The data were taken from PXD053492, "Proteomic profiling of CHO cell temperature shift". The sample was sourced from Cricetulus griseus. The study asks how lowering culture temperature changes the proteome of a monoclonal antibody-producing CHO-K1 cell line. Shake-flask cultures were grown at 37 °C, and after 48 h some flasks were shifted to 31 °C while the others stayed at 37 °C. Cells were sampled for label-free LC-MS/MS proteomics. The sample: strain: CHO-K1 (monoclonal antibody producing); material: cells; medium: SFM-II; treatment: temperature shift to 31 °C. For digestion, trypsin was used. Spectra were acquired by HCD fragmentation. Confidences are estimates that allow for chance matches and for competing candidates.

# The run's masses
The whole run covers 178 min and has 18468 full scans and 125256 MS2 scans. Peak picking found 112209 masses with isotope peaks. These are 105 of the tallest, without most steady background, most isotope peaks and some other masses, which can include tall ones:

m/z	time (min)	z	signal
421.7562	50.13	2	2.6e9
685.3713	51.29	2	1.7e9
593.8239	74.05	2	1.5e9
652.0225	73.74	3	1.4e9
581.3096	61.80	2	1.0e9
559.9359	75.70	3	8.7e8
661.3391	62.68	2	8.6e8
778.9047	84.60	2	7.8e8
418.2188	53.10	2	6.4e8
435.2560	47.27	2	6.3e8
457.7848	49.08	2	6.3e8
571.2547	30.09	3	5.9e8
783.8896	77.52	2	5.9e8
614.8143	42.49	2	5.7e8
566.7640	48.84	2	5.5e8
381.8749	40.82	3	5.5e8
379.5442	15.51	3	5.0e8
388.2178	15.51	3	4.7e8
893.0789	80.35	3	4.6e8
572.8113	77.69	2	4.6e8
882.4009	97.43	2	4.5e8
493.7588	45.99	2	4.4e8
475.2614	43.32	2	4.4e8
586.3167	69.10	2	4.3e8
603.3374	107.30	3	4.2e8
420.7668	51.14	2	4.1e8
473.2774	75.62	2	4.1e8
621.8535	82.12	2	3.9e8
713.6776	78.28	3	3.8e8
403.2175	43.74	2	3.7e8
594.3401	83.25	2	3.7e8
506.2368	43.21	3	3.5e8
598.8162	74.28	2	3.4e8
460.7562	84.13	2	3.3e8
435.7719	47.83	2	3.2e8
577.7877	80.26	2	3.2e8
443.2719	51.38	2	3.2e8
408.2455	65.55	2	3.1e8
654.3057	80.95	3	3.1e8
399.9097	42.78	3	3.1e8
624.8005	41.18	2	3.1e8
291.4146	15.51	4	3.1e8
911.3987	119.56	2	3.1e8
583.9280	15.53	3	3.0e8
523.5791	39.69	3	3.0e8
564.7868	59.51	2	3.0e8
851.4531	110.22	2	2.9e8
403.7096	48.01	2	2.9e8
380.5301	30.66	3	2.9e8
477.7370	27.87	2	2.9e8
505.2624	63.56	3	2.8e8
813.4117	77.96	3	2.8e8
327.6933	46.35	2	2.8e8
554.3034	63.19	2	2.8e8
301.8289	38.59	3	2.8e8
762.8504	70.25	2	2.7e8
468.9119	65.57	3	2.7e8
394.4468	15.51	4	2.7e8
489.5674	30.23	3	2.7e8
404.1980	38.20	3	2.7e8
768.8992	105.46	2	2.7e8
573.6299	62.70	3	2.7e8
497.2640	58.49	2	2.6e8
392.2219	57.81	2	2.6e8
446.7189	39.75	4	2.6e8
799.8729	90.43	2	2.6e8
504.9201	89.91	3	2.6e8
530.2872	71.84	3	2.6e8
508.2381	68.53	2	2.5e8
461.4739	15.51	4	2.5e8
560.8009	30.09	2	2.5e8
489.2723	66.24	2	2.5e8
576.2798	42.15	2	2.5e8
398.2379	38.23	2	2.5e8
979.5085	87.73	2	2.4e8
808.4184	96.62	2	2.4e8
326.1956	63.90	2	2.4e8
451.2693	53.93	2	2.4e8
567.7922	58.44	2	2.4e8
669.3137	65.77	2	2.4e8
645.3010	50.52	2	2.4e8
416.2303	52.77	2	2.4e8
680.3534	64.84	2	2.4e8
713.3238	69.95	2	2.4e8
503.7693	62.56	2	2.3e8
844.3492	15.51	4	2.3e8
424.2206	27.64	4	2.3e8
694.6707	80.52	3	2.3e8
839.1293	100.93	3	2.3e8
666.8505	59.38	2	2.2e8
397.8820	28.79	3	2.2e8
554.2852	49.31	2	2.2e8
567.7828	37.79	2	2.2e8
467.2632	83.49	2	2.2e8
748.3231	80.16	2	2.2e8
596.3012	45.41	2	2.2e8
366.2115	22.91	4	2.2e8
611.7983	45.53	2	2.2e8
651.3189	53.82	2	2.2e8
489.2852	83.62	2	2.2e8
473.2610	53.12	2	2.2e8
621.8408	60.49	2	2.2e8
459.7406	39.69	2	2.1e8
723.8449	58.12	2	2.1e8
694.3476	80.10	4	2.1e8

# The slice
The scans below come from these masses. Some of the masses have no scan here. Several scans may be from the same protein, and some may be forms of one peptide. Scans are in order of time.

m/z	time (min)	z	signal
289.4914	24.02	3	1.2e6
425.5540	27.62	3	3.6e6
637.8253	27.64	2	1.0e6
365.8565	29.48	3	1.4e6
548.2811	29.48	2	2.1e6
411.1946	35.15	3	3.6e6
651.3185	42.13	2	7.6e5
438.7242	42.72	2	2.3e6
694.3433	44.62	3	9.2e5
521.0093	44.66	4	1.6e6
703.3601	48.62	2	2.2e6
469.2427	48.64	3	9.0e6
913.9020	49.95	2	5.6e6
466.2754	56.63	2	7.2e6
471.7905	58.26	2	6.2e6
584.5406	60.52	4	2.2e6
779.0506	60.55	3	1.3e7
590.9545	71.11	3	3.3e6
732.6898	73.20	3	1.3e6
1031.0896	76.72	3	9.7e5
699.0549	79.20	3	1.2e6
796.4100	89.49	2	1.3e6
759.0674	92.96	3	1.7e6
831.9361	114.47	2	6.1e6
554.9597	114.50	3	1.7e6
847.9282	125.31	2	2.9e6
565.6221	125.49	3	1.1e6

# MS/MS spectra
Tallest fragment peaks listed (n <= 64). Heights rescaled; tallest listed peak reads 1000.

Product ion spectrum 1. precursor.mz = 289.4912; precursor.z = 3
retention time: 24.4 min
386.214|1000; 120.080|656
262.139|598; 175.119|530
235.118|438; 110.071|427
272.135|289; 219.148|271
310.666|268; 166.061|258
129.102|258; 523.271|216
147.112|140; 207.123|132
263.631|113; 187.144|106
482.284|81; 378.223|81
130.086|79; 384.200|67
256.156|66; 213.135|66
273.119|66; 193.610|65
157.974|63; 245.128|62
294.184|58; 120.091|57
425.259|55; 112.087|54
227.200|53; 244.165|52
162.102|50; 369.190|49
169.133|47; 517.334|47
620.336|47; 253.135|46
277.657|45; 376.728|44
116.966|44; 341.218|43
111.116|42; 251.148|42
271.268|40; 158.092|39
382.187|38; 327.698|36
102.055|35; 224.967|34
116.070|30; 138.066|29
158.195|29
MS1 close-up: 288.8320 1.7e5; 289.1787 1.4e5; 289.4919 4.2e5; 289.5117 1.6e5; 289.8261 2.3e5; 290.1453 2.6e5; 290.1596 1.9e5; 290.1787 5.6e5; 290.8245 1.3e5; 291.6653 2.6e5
Assigned peaks: 386.214 (y3+), 120.080 (F immonium), 262.139 (y4++), 175.119 (y1+), 235.118 (int PH), 110.071 (H immonium), 272.135 (y2-NH3+), 219.148 (a2+), 310.666 (y5++), 523.271 (y4+), 207.123 (int PH-CO), 384.200 (y6++), 193.610 (y3++), 245.128 (int FP), 112.087 (R-NH3 immonium), 369.190 (y3-NH3+), 158.092 (y1-NH3+), 382.187 (int FPH)
Likeliest peptide: VFPHPNR [very high]
Protein: Y box protein 3 (A0A8C2M9T2)

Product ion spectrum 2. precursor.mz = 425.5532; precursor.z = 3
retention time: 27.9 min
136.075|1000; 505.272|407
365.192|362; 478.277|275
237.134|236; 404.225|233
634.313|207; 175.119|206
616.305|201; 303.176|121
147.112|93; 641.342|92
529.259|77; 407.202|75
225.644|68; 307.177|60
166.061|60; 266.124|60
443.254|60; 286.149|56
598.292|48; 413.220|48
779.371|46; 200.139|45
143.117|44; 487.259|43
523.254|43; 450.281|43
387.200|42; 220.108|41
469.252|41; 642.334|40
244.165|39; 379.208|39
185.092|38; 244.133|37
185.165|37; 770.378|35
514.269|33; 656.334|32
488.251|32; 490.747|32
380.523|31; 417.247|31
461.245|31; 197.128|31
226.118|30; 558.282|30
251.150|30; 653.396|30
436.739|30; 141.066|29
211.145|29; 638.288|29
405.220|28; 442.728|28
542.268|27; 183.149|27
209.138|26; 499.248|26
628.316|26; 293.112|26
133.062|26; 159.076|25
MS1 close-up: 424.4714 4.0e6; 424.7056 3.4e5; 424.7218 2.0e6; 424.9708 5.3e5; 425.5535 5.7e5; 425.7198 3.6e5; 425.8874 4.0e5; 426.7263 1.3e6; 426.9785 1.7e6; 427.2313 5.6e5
Assigned peaks: 136.075 (Y immonium), 505.272 (y4+), 365.192 (b3+), 478.277 (b4+), 237.134 (b2+), 404.225 (y3+), 634.313 (y5+), 175.119 (y1+), 616.305 (y5-H2O+), 303.176 (y2+), 641.342 (b5+), 266.124 (int HQ), 286.149 (y2-NH3+), 779.371 (y6-H2O+), 487.259 (y4-H2O+), 450.281 (a4+), 387.200 (y3-NH3+), 379.208 (int HQL), 244.133 (y4-H2O++), 770.378 (b6+), 488.251 (y4-NH3+), 461.245 (b4-NH3+), 542.268 (int HQLY), 209.138 (a2+), 293.112 (int YE)
Likeliest peptide: VHQLYETTQR [very high]
Protein: Dynactin subunit 2 (Dctn2, A0A9J7F1K3)

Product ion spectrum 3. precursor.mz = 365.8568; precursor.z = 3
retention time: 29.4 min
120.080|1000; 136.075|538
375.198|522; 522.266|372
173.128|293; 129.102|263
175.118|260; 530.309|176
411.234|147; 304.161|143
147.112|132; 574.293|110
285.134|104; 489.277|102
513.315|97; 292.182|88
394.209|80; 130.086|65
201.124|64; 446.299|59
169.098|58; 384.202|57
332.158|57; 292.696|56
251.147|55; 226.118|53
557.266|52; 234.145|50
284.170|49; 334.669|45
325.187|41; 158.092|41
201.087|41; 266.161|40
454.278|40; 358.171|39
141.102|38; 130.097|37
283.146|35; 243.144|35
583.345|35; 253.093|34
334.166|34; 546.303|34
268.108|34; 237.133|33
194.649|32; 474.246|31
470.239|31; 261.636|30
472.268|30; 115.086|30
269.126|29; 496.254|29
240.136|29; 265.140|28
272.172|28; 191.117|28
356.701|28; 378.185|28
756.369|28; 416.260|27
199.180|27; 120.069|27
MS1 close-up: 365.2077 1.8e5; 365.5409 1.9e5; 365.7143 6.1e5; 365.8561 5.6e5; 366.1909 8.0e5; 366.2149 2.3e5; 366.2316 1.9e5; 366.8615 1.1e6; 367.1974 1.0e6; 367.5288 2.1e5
Assigned peaks: 120.080 (F immonium), 136.075 (Y immonium), 375.198 (y3+), 522.266 (y4+), 175.118 (y1+), 411.234 (b4+), 304.161 (y2+), 574.293 (b5+), 394.209 (b4-NH3+), 169.098 (int PA), 332.158 (int PAY), 226.118 (b2-NH3+), 557.266 (b5-NH3+), 158.092 (y1-NH3+), 201.087 (int AE), 358.171 (y3-NH3+), 141.102 (int PA-CO), 243.144 (b2+), 334.166 (y5-H2O++), 546.303 (a5+), 261.636 (y4++), 756.369 (y6+)
Likeliest peptide: NKPAYFAER [very high]
Protein: Annexin (Anxa4, A0A8C2LTE8)

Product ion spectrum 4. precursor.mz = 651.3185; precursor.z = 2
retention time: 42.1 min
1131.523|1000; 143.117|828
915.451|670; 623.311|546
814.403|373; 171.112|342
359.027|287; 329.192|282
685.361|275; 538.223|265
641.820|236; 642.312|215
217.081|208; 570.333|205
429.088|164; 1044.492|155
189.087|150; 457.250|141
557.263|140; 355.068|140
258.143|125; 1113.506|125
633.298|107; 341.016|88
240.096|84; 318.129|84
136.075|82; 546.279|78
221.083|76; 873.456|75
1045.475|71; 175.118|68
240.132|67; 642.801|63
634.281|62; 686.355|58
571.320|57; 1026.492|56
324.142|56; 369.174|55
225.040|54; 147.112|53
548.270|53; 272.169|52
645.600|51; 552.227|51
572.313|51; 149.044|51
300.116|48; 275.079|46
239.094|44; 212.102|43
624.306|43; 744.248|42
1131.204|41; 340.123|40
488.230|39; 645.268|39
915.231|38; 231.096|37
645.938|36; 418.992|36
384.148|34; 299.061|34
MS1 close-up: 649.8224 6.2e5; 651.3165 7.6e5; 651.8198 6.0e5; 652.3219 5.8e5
Assigned peaks: 1131.523 (y10+), 143.117 (a2+), 915.451 (y8+), 814.403 (y7+), 171.112 (b2+), 329.192 (y3+), 685.361 (y6+), 642.312 (parent-H2O++), 217.081 (int SE), 570.333 (y5+), 1044.492 (y9+), 189.087 (int SE-CO), 457.250 (y4+), 557.263 (y10-H2O++), 258.143 (b3+), 1113.506 (y10-H2O+), 318.129 (int SET), 175.118 (y1+), 240.132 (b3-H2O+), 642.801 (parent-NH3++), 369.174 (b4-H2O+), 272.169 (y2+), 300.116 (int SET-H2O), 488.230 (b5+), 231.096 (int ET)
Likeliest peptide: AVSETEDLQGPR [very high]
Protein: AN1-type zinc finger protein 6 (Zfand6, G3IHH7)

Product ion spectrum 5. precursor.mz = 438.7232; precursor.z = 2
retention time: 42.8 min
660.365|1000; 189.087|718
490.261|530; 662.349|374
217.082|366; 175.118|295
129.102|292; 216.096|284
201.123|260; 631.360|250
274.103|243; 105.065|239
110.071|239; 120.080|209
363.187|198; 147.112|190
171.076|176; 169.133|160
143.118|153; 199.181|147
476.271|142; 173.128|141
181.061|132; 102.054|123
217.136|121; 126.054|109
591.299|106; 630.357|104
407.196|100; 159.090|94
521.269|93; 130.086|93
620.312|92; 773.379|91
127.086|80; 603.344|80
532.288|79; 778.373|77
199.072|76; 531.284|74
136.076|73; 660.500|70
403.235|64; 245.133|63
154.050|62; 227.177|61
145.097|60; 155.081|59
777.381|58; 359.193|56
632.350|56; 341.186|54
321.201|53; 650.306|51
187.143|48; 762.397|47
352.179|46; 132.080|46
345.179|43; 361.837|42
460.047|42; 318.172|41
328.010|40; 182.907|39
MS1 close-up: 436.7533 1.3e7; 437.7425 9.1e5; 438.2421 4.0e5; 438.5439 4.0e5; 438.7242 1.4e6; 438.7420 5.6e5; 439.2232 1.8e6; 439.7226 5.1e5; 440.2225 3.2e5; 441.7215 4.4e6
Assigned peaks: 660.365 (y6+), 189.087 (a2+), 490.261 (y4+), 217.082 (b2+), 175.118 (y1+), 274.103 (b3+), 102.054 (E immonium), 603.344 (y5+), 199.072 (b2-H2O+), 403.235 (y3+)
Likeliest peptide: SEGISLDR [very high]
Protein: Hepatoma-derived growth factor-related protein 2 (Hdgfl2, A0A8C2LZQ2)

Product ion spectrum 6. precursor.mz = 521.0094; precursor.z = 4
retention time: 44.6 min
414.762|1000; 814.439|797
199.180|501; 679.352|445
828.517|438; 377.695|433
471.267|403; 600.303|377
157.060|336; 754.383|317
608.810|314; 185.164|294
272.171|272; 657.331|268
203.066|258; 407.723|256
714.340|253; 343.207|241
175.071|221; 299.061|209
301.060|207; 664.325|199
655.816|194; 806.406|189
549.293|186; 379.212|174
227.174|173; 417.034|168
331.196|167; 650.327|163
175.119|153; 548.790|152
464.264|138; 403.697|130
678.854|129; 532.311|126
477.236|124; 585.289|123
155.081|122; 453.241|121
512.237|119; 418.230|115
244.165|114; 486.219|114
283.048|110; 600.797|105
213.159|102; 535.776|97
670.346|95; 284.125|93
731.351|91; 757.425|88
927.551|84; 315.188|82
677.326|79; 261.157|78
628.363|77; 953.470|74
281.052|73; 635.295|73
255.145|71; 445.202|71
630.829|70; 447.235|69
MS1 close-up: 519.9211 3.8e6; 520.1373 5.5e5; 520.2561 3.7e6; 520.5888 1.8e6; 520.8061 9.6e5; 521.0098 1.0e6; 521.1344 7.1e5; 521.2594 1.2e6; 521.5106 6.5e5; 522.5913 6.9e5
Assigned peaks: 377.695 (y7++), 471.267 (y4+), 600.303 (y5+), 754.383 (y7+), 272.171 (y2+), 657.331 (y6+), 714.340 (b6+), 343.207 (y3+), 664.325 (b11++), 655.816 (b11-NH3++), 175.119 (y1+), 486.219 (int VEEQ), 535.776 (b9++), 284.125 (int PGE), 255.145 (y2-NH3+)
Likeliest peptide: DRVDVEKVEEQPGEQAPR [very high]
Protein: Hepatoma-derived growth factor-related protein 2 (Hdgfl2, A0A8C2LZQ2)

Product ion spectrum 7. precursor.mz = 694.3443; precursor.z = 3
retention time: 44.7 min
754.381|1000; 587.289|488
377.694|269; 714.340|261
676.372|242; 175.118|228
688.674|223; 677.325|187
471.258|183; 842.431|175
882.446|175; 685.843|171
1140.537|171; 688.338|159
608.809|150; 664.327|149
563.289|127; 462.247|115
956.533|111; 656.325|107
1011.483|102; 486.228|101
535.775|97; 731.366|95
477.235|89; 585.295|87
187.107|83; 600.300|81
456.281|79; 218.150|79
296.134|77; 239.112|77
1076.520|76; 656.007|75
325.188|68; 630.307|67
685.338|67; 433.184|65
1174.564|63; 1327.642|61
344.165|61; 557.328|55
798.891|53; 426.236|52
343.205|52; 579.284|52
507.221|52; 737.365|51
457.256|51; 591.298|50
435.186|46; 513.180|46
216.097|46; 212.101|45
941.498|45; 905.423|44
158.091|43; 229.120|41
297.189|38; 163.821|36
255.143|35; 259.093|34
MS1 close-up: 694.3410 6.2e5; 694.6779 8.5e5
Same neutral mass as scan 6, in a different charge state and at about the same time. The peaks in common include scan 6's b6+, b9++, b11++, y1+, y3+, y5+, y7+ and y7++.
Assigned peaks: 754.381 (y7+), 377.694 (y7++), 714.340 (b6+), 175.118 (y1+), 688.674 (parent-NH3+++), 471.258 (b8++), 842.431 (b7+), 882.446 (y8+), 1140.537 (y10+), 688.338 (parent-H2O+++), 664.327 (b11++), 462.247 (b8-H2O++), 1011.483 (y9+), 486.228 (b4+), 535.775 (b9++), 585.295 (b5+), 600.300 (y5+), 456.281 (int VEKV), 1327.642 (b11+), 343.205 (y3+), 737.365 (y7-NH3+), 591.298 (b10-H2O++), 941.498 (b8+), 905.423 (b16++), 158.091 (y1-NH3+), 255.143 (y2-NH3+), 259.093 (int EE)
Likeliest peptide: DRVDVEKVEEQPGEQAPR [very high]
Protein: Hepatoma-derived growth factor-related protein 2 (Hdgfl2, A0A8C2LZQ2)

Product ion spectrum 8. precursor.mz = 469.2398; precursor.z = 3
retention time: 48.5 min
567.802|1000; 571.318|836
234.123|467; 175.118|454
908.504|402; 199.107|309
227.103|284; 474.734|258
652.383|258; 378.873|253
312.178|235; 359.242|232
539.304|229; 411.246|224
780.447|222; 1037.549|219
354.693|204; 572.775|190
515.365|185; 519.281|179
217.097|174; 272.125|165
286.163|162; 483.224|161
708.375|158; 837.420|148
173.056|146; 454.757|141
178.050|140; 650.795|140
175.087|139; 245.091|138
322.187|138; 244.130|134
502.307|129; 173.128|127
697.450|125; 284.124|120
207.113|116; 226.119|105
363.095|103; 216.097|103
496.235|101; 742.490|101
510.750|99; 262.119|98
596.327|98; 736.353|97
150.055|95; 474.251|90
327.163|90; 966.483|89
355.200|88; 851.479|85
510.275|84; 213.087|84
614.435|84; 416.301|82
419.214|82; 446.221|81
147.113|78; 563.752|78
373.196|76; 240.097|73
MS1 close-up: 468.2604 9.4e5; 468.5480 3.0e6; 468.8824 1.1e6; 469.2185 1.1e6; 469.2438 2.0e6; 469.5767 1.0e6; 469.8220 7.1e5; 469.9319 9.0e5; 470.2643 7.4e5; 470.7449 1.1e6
Assigned peaks: 567.802 (y10++), 175.118 (y1+), 908.504 (y8+), 652.383 (y5+), 378.873 (y10+++), 312.178 (y2+), 539.304 (y4+), 411.246 (y3+), 780.447 (y6+), 1037.549 (y9+), 519.281 (y9++), 272.125 (b3+), 173.056 (b2+), 454.757 (y8++), 244.130 (a3+), 284.124 (int PEG), 851.479 (y7+), 510.275 (y9-H2O++)
Likeliest peptide: DGVPEGAQLQVHR [high]
Protein: Y box protein 3 (A0A8C2M9T2)
Probable co-eluting peptide: TNSTFNQVVLKR (3+), giving 216.097 (b2+), 416.301 (y3+), 515.365 (y4+), 614.435 (y5+), 742.490 (y6+)

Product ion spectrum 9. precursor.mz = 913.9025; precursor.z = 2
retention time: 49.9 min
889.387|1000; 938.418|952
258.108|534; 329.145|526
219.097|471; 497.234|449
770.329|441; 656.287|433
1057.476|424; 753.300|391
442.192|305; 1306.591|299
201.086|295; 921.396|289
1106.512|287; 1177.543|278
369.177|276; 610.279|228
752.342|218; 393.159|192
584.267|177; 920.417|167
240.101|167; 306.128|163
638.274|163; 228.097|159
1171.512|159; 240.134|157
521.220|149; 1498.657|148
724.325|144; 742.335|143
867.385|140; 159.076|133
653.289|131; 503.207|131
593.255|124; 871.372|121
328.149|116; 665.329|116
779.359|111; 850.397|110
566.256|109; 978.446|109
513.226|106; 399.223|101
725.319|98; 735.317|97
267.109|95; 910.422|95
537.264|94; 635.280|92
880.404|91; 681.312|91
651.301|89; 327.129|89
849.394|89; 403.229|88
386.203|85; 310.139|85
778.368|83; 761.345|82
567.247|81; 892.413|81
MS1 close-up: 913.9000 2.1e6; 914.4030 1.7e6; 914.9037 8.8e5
Assigned peaks: 889.387 (y9+), 938.418 (b10+), 258.108 (b3+), 329.145 (b4+), 219.097 (y2+), 497.234 (int PAAEQ), 770.329 (b8+), 656.287 (b7+), 1057.476 (y11+), 753.300 (b8-NH3+), 442.192 (int PTEN), 1306.591 (b14+), 201.086 (y2-H2O+), 921.396 (b10-NH3+), 1106.512 (b12+), 1177.543 (b13+), 369.177 (int PAAE), 610.279 (int PTENPA), 393.159 (y4+), 584.267 (int PAAEQS), 920.417 (b10-H2O+), 240.101 (b3-H2O+), 306.128 (y3+), 638.274 (b7-H2O+), 1171.512 (y12+), 240.134 (int APA), 521.220 (y5+), 1498.657 (y15+), 742.335 (a8+), 867.385 (b9+), 159.076 (int SA), 503.207 (y5-H2O+), 871.372 (y9-H2O+), 328.149 (int PTE), 910.422 (a10+), 537.264 (int PAPAAE), 310.139 (int PTE-H2O)
Likeliest peptide: AGEAPTENPAPAAEQSSAE [very high]
Protein: Y box protein 3 (A0A8C2M9T2)

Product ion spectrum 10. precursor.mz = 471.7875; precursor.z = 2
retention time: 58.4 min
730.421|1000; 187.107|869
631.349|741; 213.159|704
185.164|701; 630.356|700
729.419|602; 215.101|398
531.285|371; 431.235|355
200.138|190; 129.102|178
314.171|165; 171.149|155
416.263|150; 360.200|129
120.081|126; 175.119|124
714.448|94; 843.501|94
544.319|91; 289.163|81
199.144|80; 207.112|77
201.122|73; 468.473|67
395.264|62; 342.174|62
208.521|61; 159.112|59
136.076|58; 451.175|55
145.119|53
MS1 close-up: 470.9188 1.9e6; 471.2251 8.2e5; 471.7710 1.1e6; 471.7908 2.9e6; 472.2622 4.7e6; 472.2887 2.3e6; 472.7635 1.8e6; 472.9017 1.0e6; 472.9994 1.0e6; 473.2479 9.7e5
Assigned peaks: 730.421 (y8+), 187.107 (int VS), 631.349 (y7+), 213.159 (b2+), 185.164 (a2+), 431.235 (y5+), 360.200 (y4+), 175.119 (y1+), 843.501 (y9+), 544.319 (y6+), 289.163 (y3+), 201.122 (int SL), 159.112 (int VS-CO)
Likeliest peptide: VLVSLAAGGR [very high]
Protein: Annexin (Anxa4, A0A8C2LTE8)
Probable co-eluting peptide: DVVVDIQR (2+), giving 215.101 (b2+), 314.171 (b3+), 416.263 (y3+), 531.285 (y4+), 630.356 (y5+), 729.419 (y6+)

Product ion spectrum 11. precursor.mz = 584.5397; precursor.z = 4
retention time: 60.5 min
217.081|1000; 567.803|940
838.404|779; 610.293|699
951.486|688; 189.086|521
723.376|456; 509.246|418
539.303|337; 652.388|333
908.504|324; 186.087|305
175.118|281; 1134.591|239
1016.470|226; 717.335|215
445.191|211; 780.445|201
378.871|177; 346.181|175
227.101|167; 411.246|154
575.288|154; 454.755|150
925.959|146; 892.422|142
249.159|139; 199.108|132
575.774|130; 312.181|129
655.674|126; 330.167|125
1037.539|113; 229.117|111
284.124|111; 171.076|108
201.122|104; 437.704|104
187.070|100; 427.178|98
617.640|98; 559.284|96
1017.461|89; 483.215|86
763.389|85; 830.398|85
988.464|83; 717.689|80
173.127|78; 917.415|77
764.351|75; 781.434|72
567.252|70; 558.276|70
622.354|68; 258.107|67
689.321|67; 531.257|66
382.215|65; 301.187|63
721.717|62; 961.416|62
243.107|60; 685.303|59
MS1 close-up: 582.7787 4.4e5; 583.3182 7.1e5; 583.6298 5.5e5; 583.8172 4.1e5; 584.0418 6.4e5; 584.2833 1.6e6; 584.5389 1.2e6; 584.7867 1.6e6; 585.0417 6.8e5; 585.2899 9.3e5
Compared with scan 8, this peptide measures about 929.43 Da heavier. The peaks in common include that scan's y4+, y5+, y6+, y8+, y8++, y9+, y10++ and y10+++.
Assigned peaks: 567.803 (y10++), 539.303 (y4+), 652.388 (y5+), 908.504 (y8+), 186.087 (b2+), 175.118 (y1+), 1134.591 (y10+), 780.445 (y6+), 378.871 (y10+++), 411.246 (y3+), 454.755 (y8++), 925.959 (y17++), 1037.539 (y9+), 284.124 (int PEG), 617.640 (y17+++), 559.284 (y10-NH3++), 483.215 (int PEGAQ), 258.107 (int AGE), 382.215 (y6-NH3++), 243.107 (b3+)
Likeliest peptide: NAGEIGEMKDGVPEGAQLQVHR [very high]
Protein: a variant or close relative of Y box protein 3 (A0A8C2M9T2)

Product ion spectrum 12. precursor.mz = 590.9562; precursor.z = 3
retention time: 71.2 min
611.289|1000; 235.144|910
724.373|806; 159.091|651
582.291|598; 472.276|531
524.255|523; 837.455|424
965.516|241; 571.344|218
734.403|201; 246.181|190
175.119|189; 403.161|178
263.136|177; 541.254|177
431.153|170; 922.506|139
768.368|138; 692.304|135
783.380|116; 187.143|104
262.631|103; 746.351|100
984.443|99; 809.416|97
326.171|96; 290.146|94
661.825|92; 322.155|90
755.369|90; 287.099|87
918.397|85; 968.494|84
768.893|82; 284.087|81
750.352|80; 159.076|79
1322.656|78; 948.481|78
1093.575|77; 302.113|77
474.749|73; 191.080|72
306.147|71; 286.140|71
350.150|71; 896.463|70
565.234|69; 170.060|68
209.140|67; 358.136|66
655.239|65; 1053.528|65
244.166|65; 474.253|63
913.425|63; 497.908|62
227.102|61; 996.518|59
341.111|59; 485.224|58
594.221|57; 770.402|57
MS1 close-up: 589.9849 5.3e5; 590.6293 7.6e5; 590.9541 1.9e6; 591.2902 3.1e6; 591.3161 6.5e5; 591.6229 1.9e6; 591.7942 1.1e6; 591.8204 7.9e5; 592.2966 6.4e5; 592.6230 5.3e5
Assigned peaks: 611.289 (y5+), 235.144 (a2+), 724.373 (y6+), 159.091 (W immonium), 524.255 (y4+), 837.455 (y7+), 965.516 (y8+), 175.119 (y1+), 263.136 (b2+), 262.631 (y4++), 746.351 (y13-NH3++), 290.146 (y2+), 661.825 (y12++), 322.155 (int YW-CO), 287.099 (int DNG), 1322.656 (y12+), 948.481 (y8-NH3+), 1093.575 (y10+), 302.113 (int WD), 474.749 (y8-NH3++), 306.147 (y5++), 350.150 (int YW), 358.136 (int DNGA), 474.253 (y8-H2O++)
Likeliest peptide: VYWDNGAQIISPHDR [very high]
Protein: Phosphoglucomutase-2 (Pgm2, G3IFE7)

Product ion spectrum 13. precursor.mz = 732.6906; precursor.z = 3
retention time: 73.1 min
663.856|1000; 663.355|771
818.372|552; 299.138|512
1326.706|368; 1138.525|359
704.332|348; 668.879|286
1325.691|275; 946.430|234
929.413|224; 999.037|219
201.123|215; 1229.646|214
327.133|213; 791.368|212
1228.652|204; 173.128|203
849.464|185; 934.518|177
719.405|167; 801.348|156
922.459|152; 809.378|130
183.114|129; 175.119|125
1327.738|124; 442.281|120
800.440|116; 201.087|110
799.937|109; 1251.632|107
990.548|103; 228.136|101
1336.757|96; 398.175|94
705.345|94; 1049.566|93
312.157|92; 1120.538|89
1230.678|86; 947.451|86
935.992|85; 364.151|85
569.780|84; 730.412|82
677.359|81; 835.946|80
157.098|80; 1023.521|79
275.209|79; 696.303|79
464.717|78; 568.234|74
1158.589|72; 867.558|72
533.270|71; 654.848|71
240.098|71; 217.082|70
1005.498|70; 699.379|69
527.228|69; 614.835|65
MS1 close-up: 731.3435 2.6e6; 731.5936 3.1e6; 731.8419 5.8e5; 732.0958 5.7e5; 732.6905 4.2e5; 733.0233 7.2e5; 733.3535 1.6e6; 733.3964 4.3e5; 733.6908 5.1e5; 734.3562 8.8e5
Assigned peaks: 663.856 (y12++ M+1), 663.355 (y12++), 299.138 (a2+), 1326.706 (y12+ M+1), 1325.691 (y12+), 1229.646 (y11+ M+1), 327.133 (b2+), 1228.652 (y11+), 398.175 (b3+), 364.151 (int YAE), 275.209 (y2+), 568.234 (int PPGNSD), 654.848 (y12-NH3++), 614.835 (y11++)
Likeliest peptide: YYAELC[Carbamidomethyl]APPGNSDLEQLKK [high]
Protein: Phosphoglucomutase-2 (Pgm2, G3IFE7)

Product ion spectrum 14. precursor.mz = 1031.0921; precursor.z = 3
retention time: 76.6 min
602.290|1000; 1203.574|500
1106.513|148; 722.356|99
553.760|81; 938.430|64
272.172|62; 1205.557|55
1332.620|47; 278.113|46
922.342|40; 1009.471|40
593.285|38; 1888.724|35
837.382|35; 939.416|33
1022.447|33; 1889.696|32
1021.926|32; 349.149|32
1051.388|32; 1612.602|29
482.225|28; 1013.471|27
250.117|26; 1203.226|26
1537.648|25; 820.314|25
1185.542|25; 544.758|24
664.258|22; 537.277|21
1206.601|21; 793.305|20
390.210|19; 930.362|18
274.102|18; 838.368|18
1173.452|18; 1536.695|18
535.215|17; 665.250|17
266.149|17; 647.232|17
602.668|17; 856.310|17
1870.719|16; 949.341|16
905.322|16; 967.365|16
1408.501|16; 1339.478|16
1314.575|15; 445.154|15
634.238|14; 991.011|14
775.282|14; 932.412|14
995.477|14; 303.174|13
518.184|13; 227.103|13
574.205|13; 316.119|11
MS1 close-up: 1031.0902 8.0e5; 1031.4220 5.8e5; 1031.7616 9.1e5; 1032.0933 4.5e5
Assigned peaks: 602.290 (y12++), 1203.574 (y12+), 1106.513 (y11+), 722.356 (y7+), 553.760 (y11++), 938.430 (y9+), 1332.620 (y13+), 278.113 (b2+), 922.342 (b8+), 1009.471 (y10+), 593.285 (y12-H2O++), 1888.724 (b18+), 837.382 (y8+), 349.149 (b3+), 1051.388 (b9+), 1612.602 (b16+), 482.225 (int PPATD), 250.117 (a2+), 1185.542 (y12-H2O+), 544.758 (y11-H2O++), 664.258 (b6+), 537.277 (y5+), 793.305 (b7+), 390.210 (y4+), 274.102 (int EGS), 1536.695 (y15+), 535.215 (b5+), 266.149 (int PPA), 647.232 (b6-NH3+), 905.322 (b8-NH3+), 1408.501 (b14-H2O+), 1339.478 (b13+), 445.154 (int GEEE), 775.282 (b7-H2O+), 303.174 (y3+), 518.184 (b5-NH3+), 227.103 (int EP)
Likeliest peptide: NYAGEEEEEGSGSSEGFEPPATDGQFSGAR [very high]
Protein: Y box protein 3 (A0A8C2M9T2)

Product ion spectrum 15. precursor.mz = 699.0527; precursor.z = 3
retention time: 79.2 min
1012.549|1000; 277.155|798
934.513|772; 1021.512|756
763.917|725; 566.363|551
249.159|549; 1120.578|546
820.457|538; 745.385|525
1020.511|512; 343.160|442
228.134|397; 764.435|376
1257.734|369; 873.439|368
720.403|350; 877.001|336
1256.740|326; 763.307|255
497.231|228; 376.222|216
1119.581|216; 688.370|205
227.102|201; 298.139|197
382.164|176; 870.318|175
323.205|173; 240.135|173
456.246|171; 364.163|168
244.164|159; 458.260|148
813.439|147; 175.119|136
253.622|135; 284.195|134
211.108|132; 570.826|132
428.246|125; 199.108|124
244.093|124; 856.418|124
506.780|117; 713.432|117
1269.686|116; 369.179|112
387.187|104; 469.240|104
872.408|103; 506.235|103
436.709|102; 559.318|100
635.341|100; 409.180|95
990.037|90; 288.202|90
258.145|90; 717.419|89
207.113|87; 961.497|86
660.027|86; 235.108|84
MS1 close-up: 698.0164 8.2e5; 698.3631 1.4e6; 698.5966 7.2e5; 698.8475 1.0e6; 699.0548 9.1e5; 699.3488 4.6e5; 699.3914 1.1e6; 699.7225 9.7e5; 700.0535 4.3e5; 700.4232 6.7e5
Assigned peaks: 1012.549 (y9+), 934.513 (y17++), 763.917 (y14++), 820.457 (y15++), 343.160 (b3+), 228.134 (b2+), 720.403 (y13++), 877.001 (y16++), 688.370 (y6+), 240.135 (int LSG-H2O), 456.246 (b4+), 175.119 (y1+), 211.108 (b2-NH3+), 570.826 (y10++), 428.246 (a4+), 506.780 (y9++), 1269.686 (y11+), 387.187 (int SGIE), 635.341 (y11++), 990.037 (y18-NH3++), 258.145 (int LSG)
Likeliest peptide: VQDILSGIEKPQVSNIQAR [very high]
Protein: Fibronectin type III domain-containing protein 3B (Fndc3b, A0A8C2MAR2)
Probable co-eluting peptide: IYVFQGEAAEIR (2+), giving 277.155 (b2+), 288.202 (y2+), 376.222 (b3+), 559.318 (y5+), 745.385 (y7+), 873.439 (y8+), 1020.511 (y9+), 1119.581 (y10+)

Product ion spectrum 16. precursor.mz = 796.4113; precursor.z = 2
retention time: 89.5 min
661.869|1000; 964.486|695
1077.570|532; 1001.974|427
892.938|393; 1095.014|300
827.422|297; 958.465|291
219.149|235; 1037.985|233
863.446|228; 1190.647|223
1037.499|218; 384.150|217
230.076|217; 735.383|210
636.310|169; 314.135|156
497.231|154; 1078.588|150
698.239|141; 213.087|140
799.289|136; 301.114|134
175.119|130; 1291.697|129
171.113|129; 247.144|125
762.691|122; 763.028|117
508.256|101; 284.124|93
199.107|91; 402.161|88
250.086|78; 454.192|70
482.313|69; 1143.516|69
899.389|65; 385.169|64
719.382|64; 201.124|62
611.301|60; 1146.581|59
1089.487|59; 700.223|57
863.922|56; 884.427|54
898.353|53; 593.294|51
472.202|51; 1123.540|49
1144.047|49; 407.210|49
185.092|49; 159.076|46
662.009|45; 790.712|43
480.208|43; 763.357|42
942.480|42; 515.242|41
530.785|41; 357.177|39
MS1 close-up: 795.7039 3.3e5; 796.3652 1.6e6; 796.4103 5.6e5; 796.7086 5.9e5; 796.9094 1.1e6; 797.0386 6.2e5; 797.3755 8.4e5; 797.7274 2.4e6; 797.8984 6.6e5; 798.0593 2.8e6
Assigned peaks: 964.486 (y8+), 1077.570 (y9+), 863.446 (y7+), 1190.647 (y10+), 384.150 (b4-H2O+), 230.076 (b2+), 735.383 (y6+), 636.310 (y5+), 497.231 (b5-H2O+), 301.114 (b3+), 175.119 (y1+), 1291.697 (y11+), 508.256 (y4+), 402.161 (b4+), 611.301 (b6-NH3+), 407.210 (y3+), 515.242 (b5+), 530.785 (y9-NH3++)
Likeliest peptide: DNATLLTQVQTTMR [high]
Protein: Dynactin subunit 2 (Dctn2, A0A9J7F1K3)

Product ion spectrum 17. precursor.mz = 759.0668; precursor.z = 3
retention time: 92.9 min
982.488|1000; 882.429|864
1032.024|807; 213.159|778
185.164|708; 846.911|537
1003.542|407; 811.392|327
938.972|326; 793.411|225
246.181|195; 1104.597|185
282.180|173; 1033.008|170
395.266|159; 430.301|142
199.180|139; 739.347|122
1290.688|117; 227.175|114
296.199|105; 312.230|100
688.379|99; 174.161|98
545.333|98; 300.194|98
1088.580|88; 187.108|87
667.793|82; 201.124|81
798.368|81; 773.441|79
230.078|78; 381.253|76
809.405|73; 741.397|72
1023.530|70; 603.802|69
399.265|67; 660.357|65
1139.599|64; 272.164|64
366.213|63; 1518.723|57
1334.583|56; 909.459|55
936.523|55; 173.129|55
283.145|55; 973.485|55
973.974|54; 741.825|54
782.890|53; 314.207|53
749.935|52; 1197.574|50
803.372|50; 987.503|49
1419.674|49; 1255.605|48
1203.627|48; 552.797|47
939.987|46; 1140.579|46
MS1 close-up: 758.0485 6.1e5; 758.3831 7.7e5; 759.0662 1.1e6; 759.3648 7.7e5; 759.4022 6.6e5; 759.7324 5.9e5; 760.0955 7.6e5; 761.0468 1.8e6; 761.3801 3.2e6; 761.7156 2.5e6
Assigned peaks: 982.488 (y19++), 882.429 (y17++), 1032.024 (y20++), 213.159 (b2+), 185.164 (a2+), 846.911 (y16++), 811.392 (y15++), 938.972 (y18++), 246.181 (y2+), 282.180 (int LVS-H2O), 430.301 (y4+), 312.230 (b3+), 545.333 (y5+), 300.194 (int LVS), 187.108 (int VS), 201.124 (int SL), 773.441 (y7+), 381.253 (b4-H2O+), 399.265 (b4+), 660.357 (y6+), 173.129 (int SL-CO), 973.485 (y19-H2O++), 973.974 (y19-NH3++), 782.890 (y14++)
Likeliest peptide: VLVSLAAGGRDEGNYLDDALVK [very high]
Protein: Annexin (Anxa4, A0A8C2LTE8)

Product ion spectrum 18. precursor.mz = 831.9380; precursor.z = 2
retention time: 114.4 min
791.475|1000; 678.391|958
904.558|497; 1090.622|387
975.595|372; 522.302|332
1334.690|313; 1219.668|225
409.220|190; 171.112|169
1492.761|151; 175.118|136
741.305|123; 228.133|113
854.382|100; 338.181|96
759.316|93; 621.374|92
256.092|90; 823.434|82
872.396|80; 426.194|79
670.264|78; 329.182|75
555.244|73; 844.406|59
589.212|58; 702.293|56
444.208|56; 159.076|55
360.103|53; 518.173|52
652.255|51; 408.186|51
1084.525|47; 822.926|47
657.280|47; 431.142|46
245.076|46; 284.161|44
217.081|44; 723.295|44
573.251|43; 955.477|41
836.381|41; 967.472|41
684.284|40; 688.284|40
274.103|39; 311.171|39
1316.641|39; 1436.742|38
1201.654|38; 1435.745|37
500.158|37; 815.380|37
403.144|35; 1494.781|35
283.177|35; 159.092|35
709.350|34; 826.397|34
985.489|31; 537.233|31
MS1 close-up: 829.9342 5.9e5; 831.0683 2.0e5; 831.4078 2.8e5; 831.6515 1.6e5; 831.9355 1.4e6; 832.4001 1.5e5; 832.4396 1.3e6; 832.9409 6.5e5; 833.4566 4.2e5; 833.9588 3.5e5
Assigned peaks: 791.475 (y7+), 678.391 (y6+), 904.558 (y8+), 1090.622 (y10+), 975.595 (y9+), 522.302 (y4+), 1334.690 (y12+), 1219.668 (y11+), 409.220 (y3+), 171.112 (b2+), 1492.761 (y14+), 175.118 (y1+), 741.305 (b8-H2O+), 228.133 (b3+), 854.382 (b9-H2O+), 338.181 (y2+), 759.316 (b8+), 621.374 (y5+), 256.092 (int GTD-H2O), 823.434 (parent-H2O++ M+1), 872.396 (b9+), 426.194 (b5-H2O+), 670.264 (b7-H2O+), 329.182 (b4+), 555.244 (b6-H2O+), 844.406 (a9+), 444.208 (b5+), 159.076 (int GT), 360.103 (int DED), 822.926 (parent-H2O++), 431.142 (int DEDA), 245.076 (int DE), 217.081 (int TD), 573.251 (b6+), 967.472 (b10-H2O+), 688.284 (b7+), 274.103 (int GTD), 311.171 (b4-H2O+), 1436.742 (y13+ M+1), 1201.654 (y11-H2O+), 1435.745 (y13+), 403.144 (int GTDE), 985.489 (b10+)
Likeliest peptide: GLGTDEDAIIGVLAYR [very high]
Protein: Annexin (Anxa4, A0A8C2LTE8)

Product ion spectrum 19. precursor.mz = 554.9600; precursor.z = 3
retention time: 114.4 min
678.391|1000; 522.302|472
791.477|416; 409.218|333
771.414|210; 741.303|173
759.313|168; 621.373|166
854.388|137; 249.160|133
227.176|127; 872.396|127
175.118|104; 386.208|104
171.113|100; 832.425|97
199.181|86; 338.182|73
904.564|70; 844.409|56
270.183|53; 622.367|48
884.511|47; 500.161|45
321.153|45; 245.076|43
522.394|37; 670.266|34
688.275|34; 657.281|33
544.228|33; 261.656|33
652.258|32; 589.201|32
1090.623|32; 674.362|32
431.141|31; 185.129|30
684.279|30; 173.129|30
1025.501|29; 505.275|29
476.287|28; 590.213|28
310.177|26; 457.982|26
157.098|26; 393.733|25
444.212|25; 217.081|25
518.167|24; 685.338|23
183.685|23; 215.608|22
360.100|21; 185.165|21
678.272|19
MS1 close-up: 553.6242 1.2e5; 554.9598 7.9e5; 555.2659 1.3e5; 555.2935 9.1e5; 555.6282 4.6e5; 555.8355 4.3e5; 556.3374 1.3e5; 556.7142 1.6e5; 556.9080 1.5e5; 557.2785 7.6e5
The same neutral mass as scan 18, at another charge and at about the same time. The peaks in common include that scan's y2+, y3+, y4+, y5+, y6+, y7+, y8+ and y10+.
Assigned peaks: 678.391 (y6+), 522.302 (y4+), 791.477 (y7+), 409.218 (y3+), 741.303 (b8-H2O+), 759.313 (b8+), 621.373 (y5+), 854.388 (b9-H2O+), 227.176 (int II), 872.396 (b9+), 175.118 (y1+), 171.113 (b2+), 199.181 (int II-CO), 338.182 (y2+), 904.564 (y8+), 270.183 (int IGV), 321.153 (y2-NH3+), 245.076 (int DE), 670.266 (b7-H2O+), 688.275 (b7+), 261.656 (y4++), 1090.623 (y10+), 431.141 (int DEDA), 185.129 (int AI), 505.275 (y4-NH3+), 157.098 (int GV), 444.212 (b5+), 217.081 (int TD), 360.100 (int DED)
Likeliest peptide: GLGTDEDAIIGVLAYR [very high]
Protein: Annexin (Anxa4, A0A8C2LTE8)

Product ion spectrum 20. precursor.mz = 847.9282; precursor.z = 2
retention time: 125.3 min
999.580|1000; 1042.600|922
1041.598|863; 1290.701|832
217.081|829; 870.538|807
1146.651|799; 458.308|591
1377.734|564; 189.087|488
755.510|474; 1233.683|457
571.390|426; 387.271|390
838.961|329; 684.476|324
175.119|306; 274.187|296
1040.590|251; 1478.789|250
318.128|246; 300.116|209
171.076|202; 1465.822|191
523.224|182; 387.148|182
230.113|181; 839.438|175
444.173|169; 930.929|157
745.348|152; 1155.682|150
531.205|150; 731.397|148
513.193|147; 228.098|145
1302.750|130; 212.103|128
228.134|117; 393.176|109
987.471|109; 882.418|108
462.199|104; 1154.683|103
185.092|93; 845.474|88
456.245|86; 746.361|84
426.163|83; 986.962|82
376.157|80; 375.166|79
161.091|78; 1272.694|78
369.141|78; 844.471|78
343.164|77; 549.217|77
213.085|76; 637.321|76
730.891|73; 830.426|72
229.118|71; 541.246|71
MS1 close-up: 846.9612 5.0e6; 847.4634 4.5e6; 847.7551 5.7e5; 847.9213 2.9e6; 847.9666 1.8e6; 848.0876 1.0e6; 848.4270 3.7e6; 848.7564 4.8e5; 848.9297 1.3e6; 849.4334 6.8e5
Assigned peaks: 999.580 (y9+), 1290.701 (y12+), 217.081 (b2+), 870.538 (y8+), 1146.651 (y10+), 458.308 (y4+), 1377.734 (y13+), 189.087 (a2+), 755.510 (y7+), 1233.683 (y11+), 571.390 (y5+), 387.271 (y3+), 684.476 (y6+), 175.119 (y1+), 274.187 (y2+), 1478.789 (y14+), 318.128 (b3+), 300.116 (b3-H2O+), 387.148 (b4-H2O+), 444.173 (b5-H2O+), 531.205 (b6-H2O+), 1272.694 (y12-H2O+), 549.217 (b6+), 730.891 (y14-H2O++)
Likeliest peptide: SETSGSFEDALLAIVR [very high]
Protein: Annexin (Anxa4, A0A8C2LTE8)

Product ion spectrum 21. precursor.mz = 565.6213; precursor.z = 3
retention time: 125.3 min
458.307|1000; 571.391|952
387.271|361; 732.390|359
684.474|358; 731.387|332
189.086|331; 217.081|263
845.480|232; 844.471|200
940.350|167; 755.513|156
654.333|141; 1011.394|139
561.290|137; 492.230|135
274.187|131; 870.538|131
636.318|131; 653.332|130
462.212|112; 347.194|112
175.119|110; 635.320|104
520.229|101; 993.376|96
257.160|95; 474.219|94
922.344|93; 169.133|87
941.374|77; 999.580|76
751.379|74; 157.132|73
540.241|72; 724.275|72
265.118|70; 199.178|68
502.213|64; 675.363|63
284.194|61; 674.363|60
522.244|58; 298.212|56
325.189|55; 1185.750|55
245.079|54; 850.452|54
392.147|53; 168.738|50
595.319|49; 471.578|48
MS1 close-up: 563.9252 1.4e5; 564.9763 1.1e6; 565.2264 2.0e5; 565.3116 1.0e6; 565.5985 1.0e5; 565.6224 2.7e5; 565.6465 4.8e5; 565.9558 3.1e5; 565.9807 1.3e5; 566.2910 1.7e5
The same neutral mass as scan 20, at another charge and at about the same time. Shared peaks include that scan's y2+, y3+, y4+, y5+, y6+, y7+, y8+ and y9+.
Assigned peaks: 458.307 (y4+), 571.391 (y5+), 387.271 (y3+), 684.474 (y6+), 731.387 (y14-NH3++), 189.086 (a2+), 217.081 (b2+), 940.350 (b9+), 755.513 (y7+), 1011.394 (b10+), 274.187 (y2+), 870.538 (y8+), 175.119 (y1+), 993.376 (b10-H2O+), 257.160 (y2-NH3+), 922.344 (b9-H2O+), 999.580 (y9+), 284.194 (int AIV), 298.212 (int ALL), 245.079 (int ED), 392.147 (int FED)
Likeliest peptide: SETSGSFEDALLAIVR [very high]
Protein: Annexin (Anxa4, A0A8C2LTE8)

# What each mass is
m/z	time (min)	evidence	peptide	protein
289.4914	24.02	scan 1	VFPHPNR	Y box protein 3 (A0A8C2M9T2)
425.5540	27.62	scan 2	VHQLYETTQR	Dctn2
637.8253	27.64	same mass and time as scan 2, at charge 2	VHQLYETTQR	Dctn2
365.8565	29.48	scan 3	NKPAYFAER	Anxa4
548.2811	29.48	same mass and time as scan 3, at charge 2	NKPAYFAER	Anxa4
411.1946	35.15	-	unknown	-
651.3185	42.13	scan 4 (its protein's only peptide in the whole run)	AVSETEDLQGPR	Zfand6 (rests on one peptide)
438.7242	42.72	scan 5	SEGISLDR	Hdgfl2
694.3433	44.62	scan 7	DRVDVEKVEEQPGEQAPR	Hdgfl2
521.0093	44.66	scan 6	DRVDVEKVEEQPGEQAPR	Hdgfl2
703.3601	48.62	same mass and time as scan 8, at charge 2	DGVPEGAQLQVHR	Y box protein 3 (A0A8C2M9T2)
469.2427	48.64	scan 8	DGVPEGAQLQVHR	Y box protein 3 (A0A8C2M9T2)
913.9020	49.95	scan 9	AGEAPTENPAPAAEQSSAE	Y box protein 3 (A0A8C2M9T2)
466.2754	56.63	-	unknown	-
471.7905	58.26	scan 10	VLVSLAAGGR	Anxa4
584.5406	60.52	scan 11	NAGEIGEMKDGVPEGAQLQVHR	a variant or close relative of Y box protein 3 (A0A8C2M9T2)
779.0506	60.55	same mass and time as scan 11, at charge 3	NAGEIGEMKDGVPEGAQLQVHR	a variant or close relative of Y box protein 3 (A0A8C2M9T2)
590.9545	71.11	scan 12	VYWDNGAQIISPHDR	Pgm2
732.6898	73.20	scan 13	YYAELC[Carbamidomethyl]APPGNSDLEQLKK	Pgm2
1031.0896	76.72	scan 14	NYAGEEEEEGSGSSEGFEPPATDGQFSGAR	Y box protein 3 (A0A8C2M9T2)
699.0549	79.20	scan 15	VQDILSGIEKPQVSNIQAR	Fndc3b
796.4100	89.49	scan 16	DNATLLTQVQTTMR	Dctn2
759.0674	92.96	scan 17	VLVSLAAGGRDEGNYLDDALVK	Anxa4
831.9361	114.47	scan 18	GLGTDEDAIIGVLAYR	Anxa4
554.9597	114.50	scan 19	GLGTDEDAIIGVLAYR	Anxa4
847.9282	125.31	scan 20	SETSGSFEDALLAIVR	Anxa4
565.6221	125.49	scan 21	SETSGSFEDALLAIVR	Anxa4

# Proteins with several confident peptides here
- Scans 1, 8, 9, 11 and 14: 5 peptides of Y box protein 3 (A0A8C2M9T2) or of its close relatives.
- Scans 2 and 16: 2 peptides of Dynactin subunit 2 (Dctn2, A0A9J7F1K3). These scans cover residues 312-321 and 369-382 of its 404 residues.
- Scans 3, 10, 17, 18, 19, 20 and 21: 5 peptides of Annexin (Anxa4, A0A8C2LTE8). These scans cover residues 29-44, 151-172, 226-241 and 245-253 of its 319 residues.
- Scans 5, 6 and 7: 2 peptides of Hepatoma-derived growth factor-related protein 2 (Hdgfl2, A0A8C2LZQ2). These scans cover residues 448-455 and 563-580 of its 666 residues.
- Scans 12 and 13: 2 peptides of Phosphoglucomutase-2 (Pgm2, G3IFE7). These scans cover residues 184-198 and 576-594 of its 620 residues.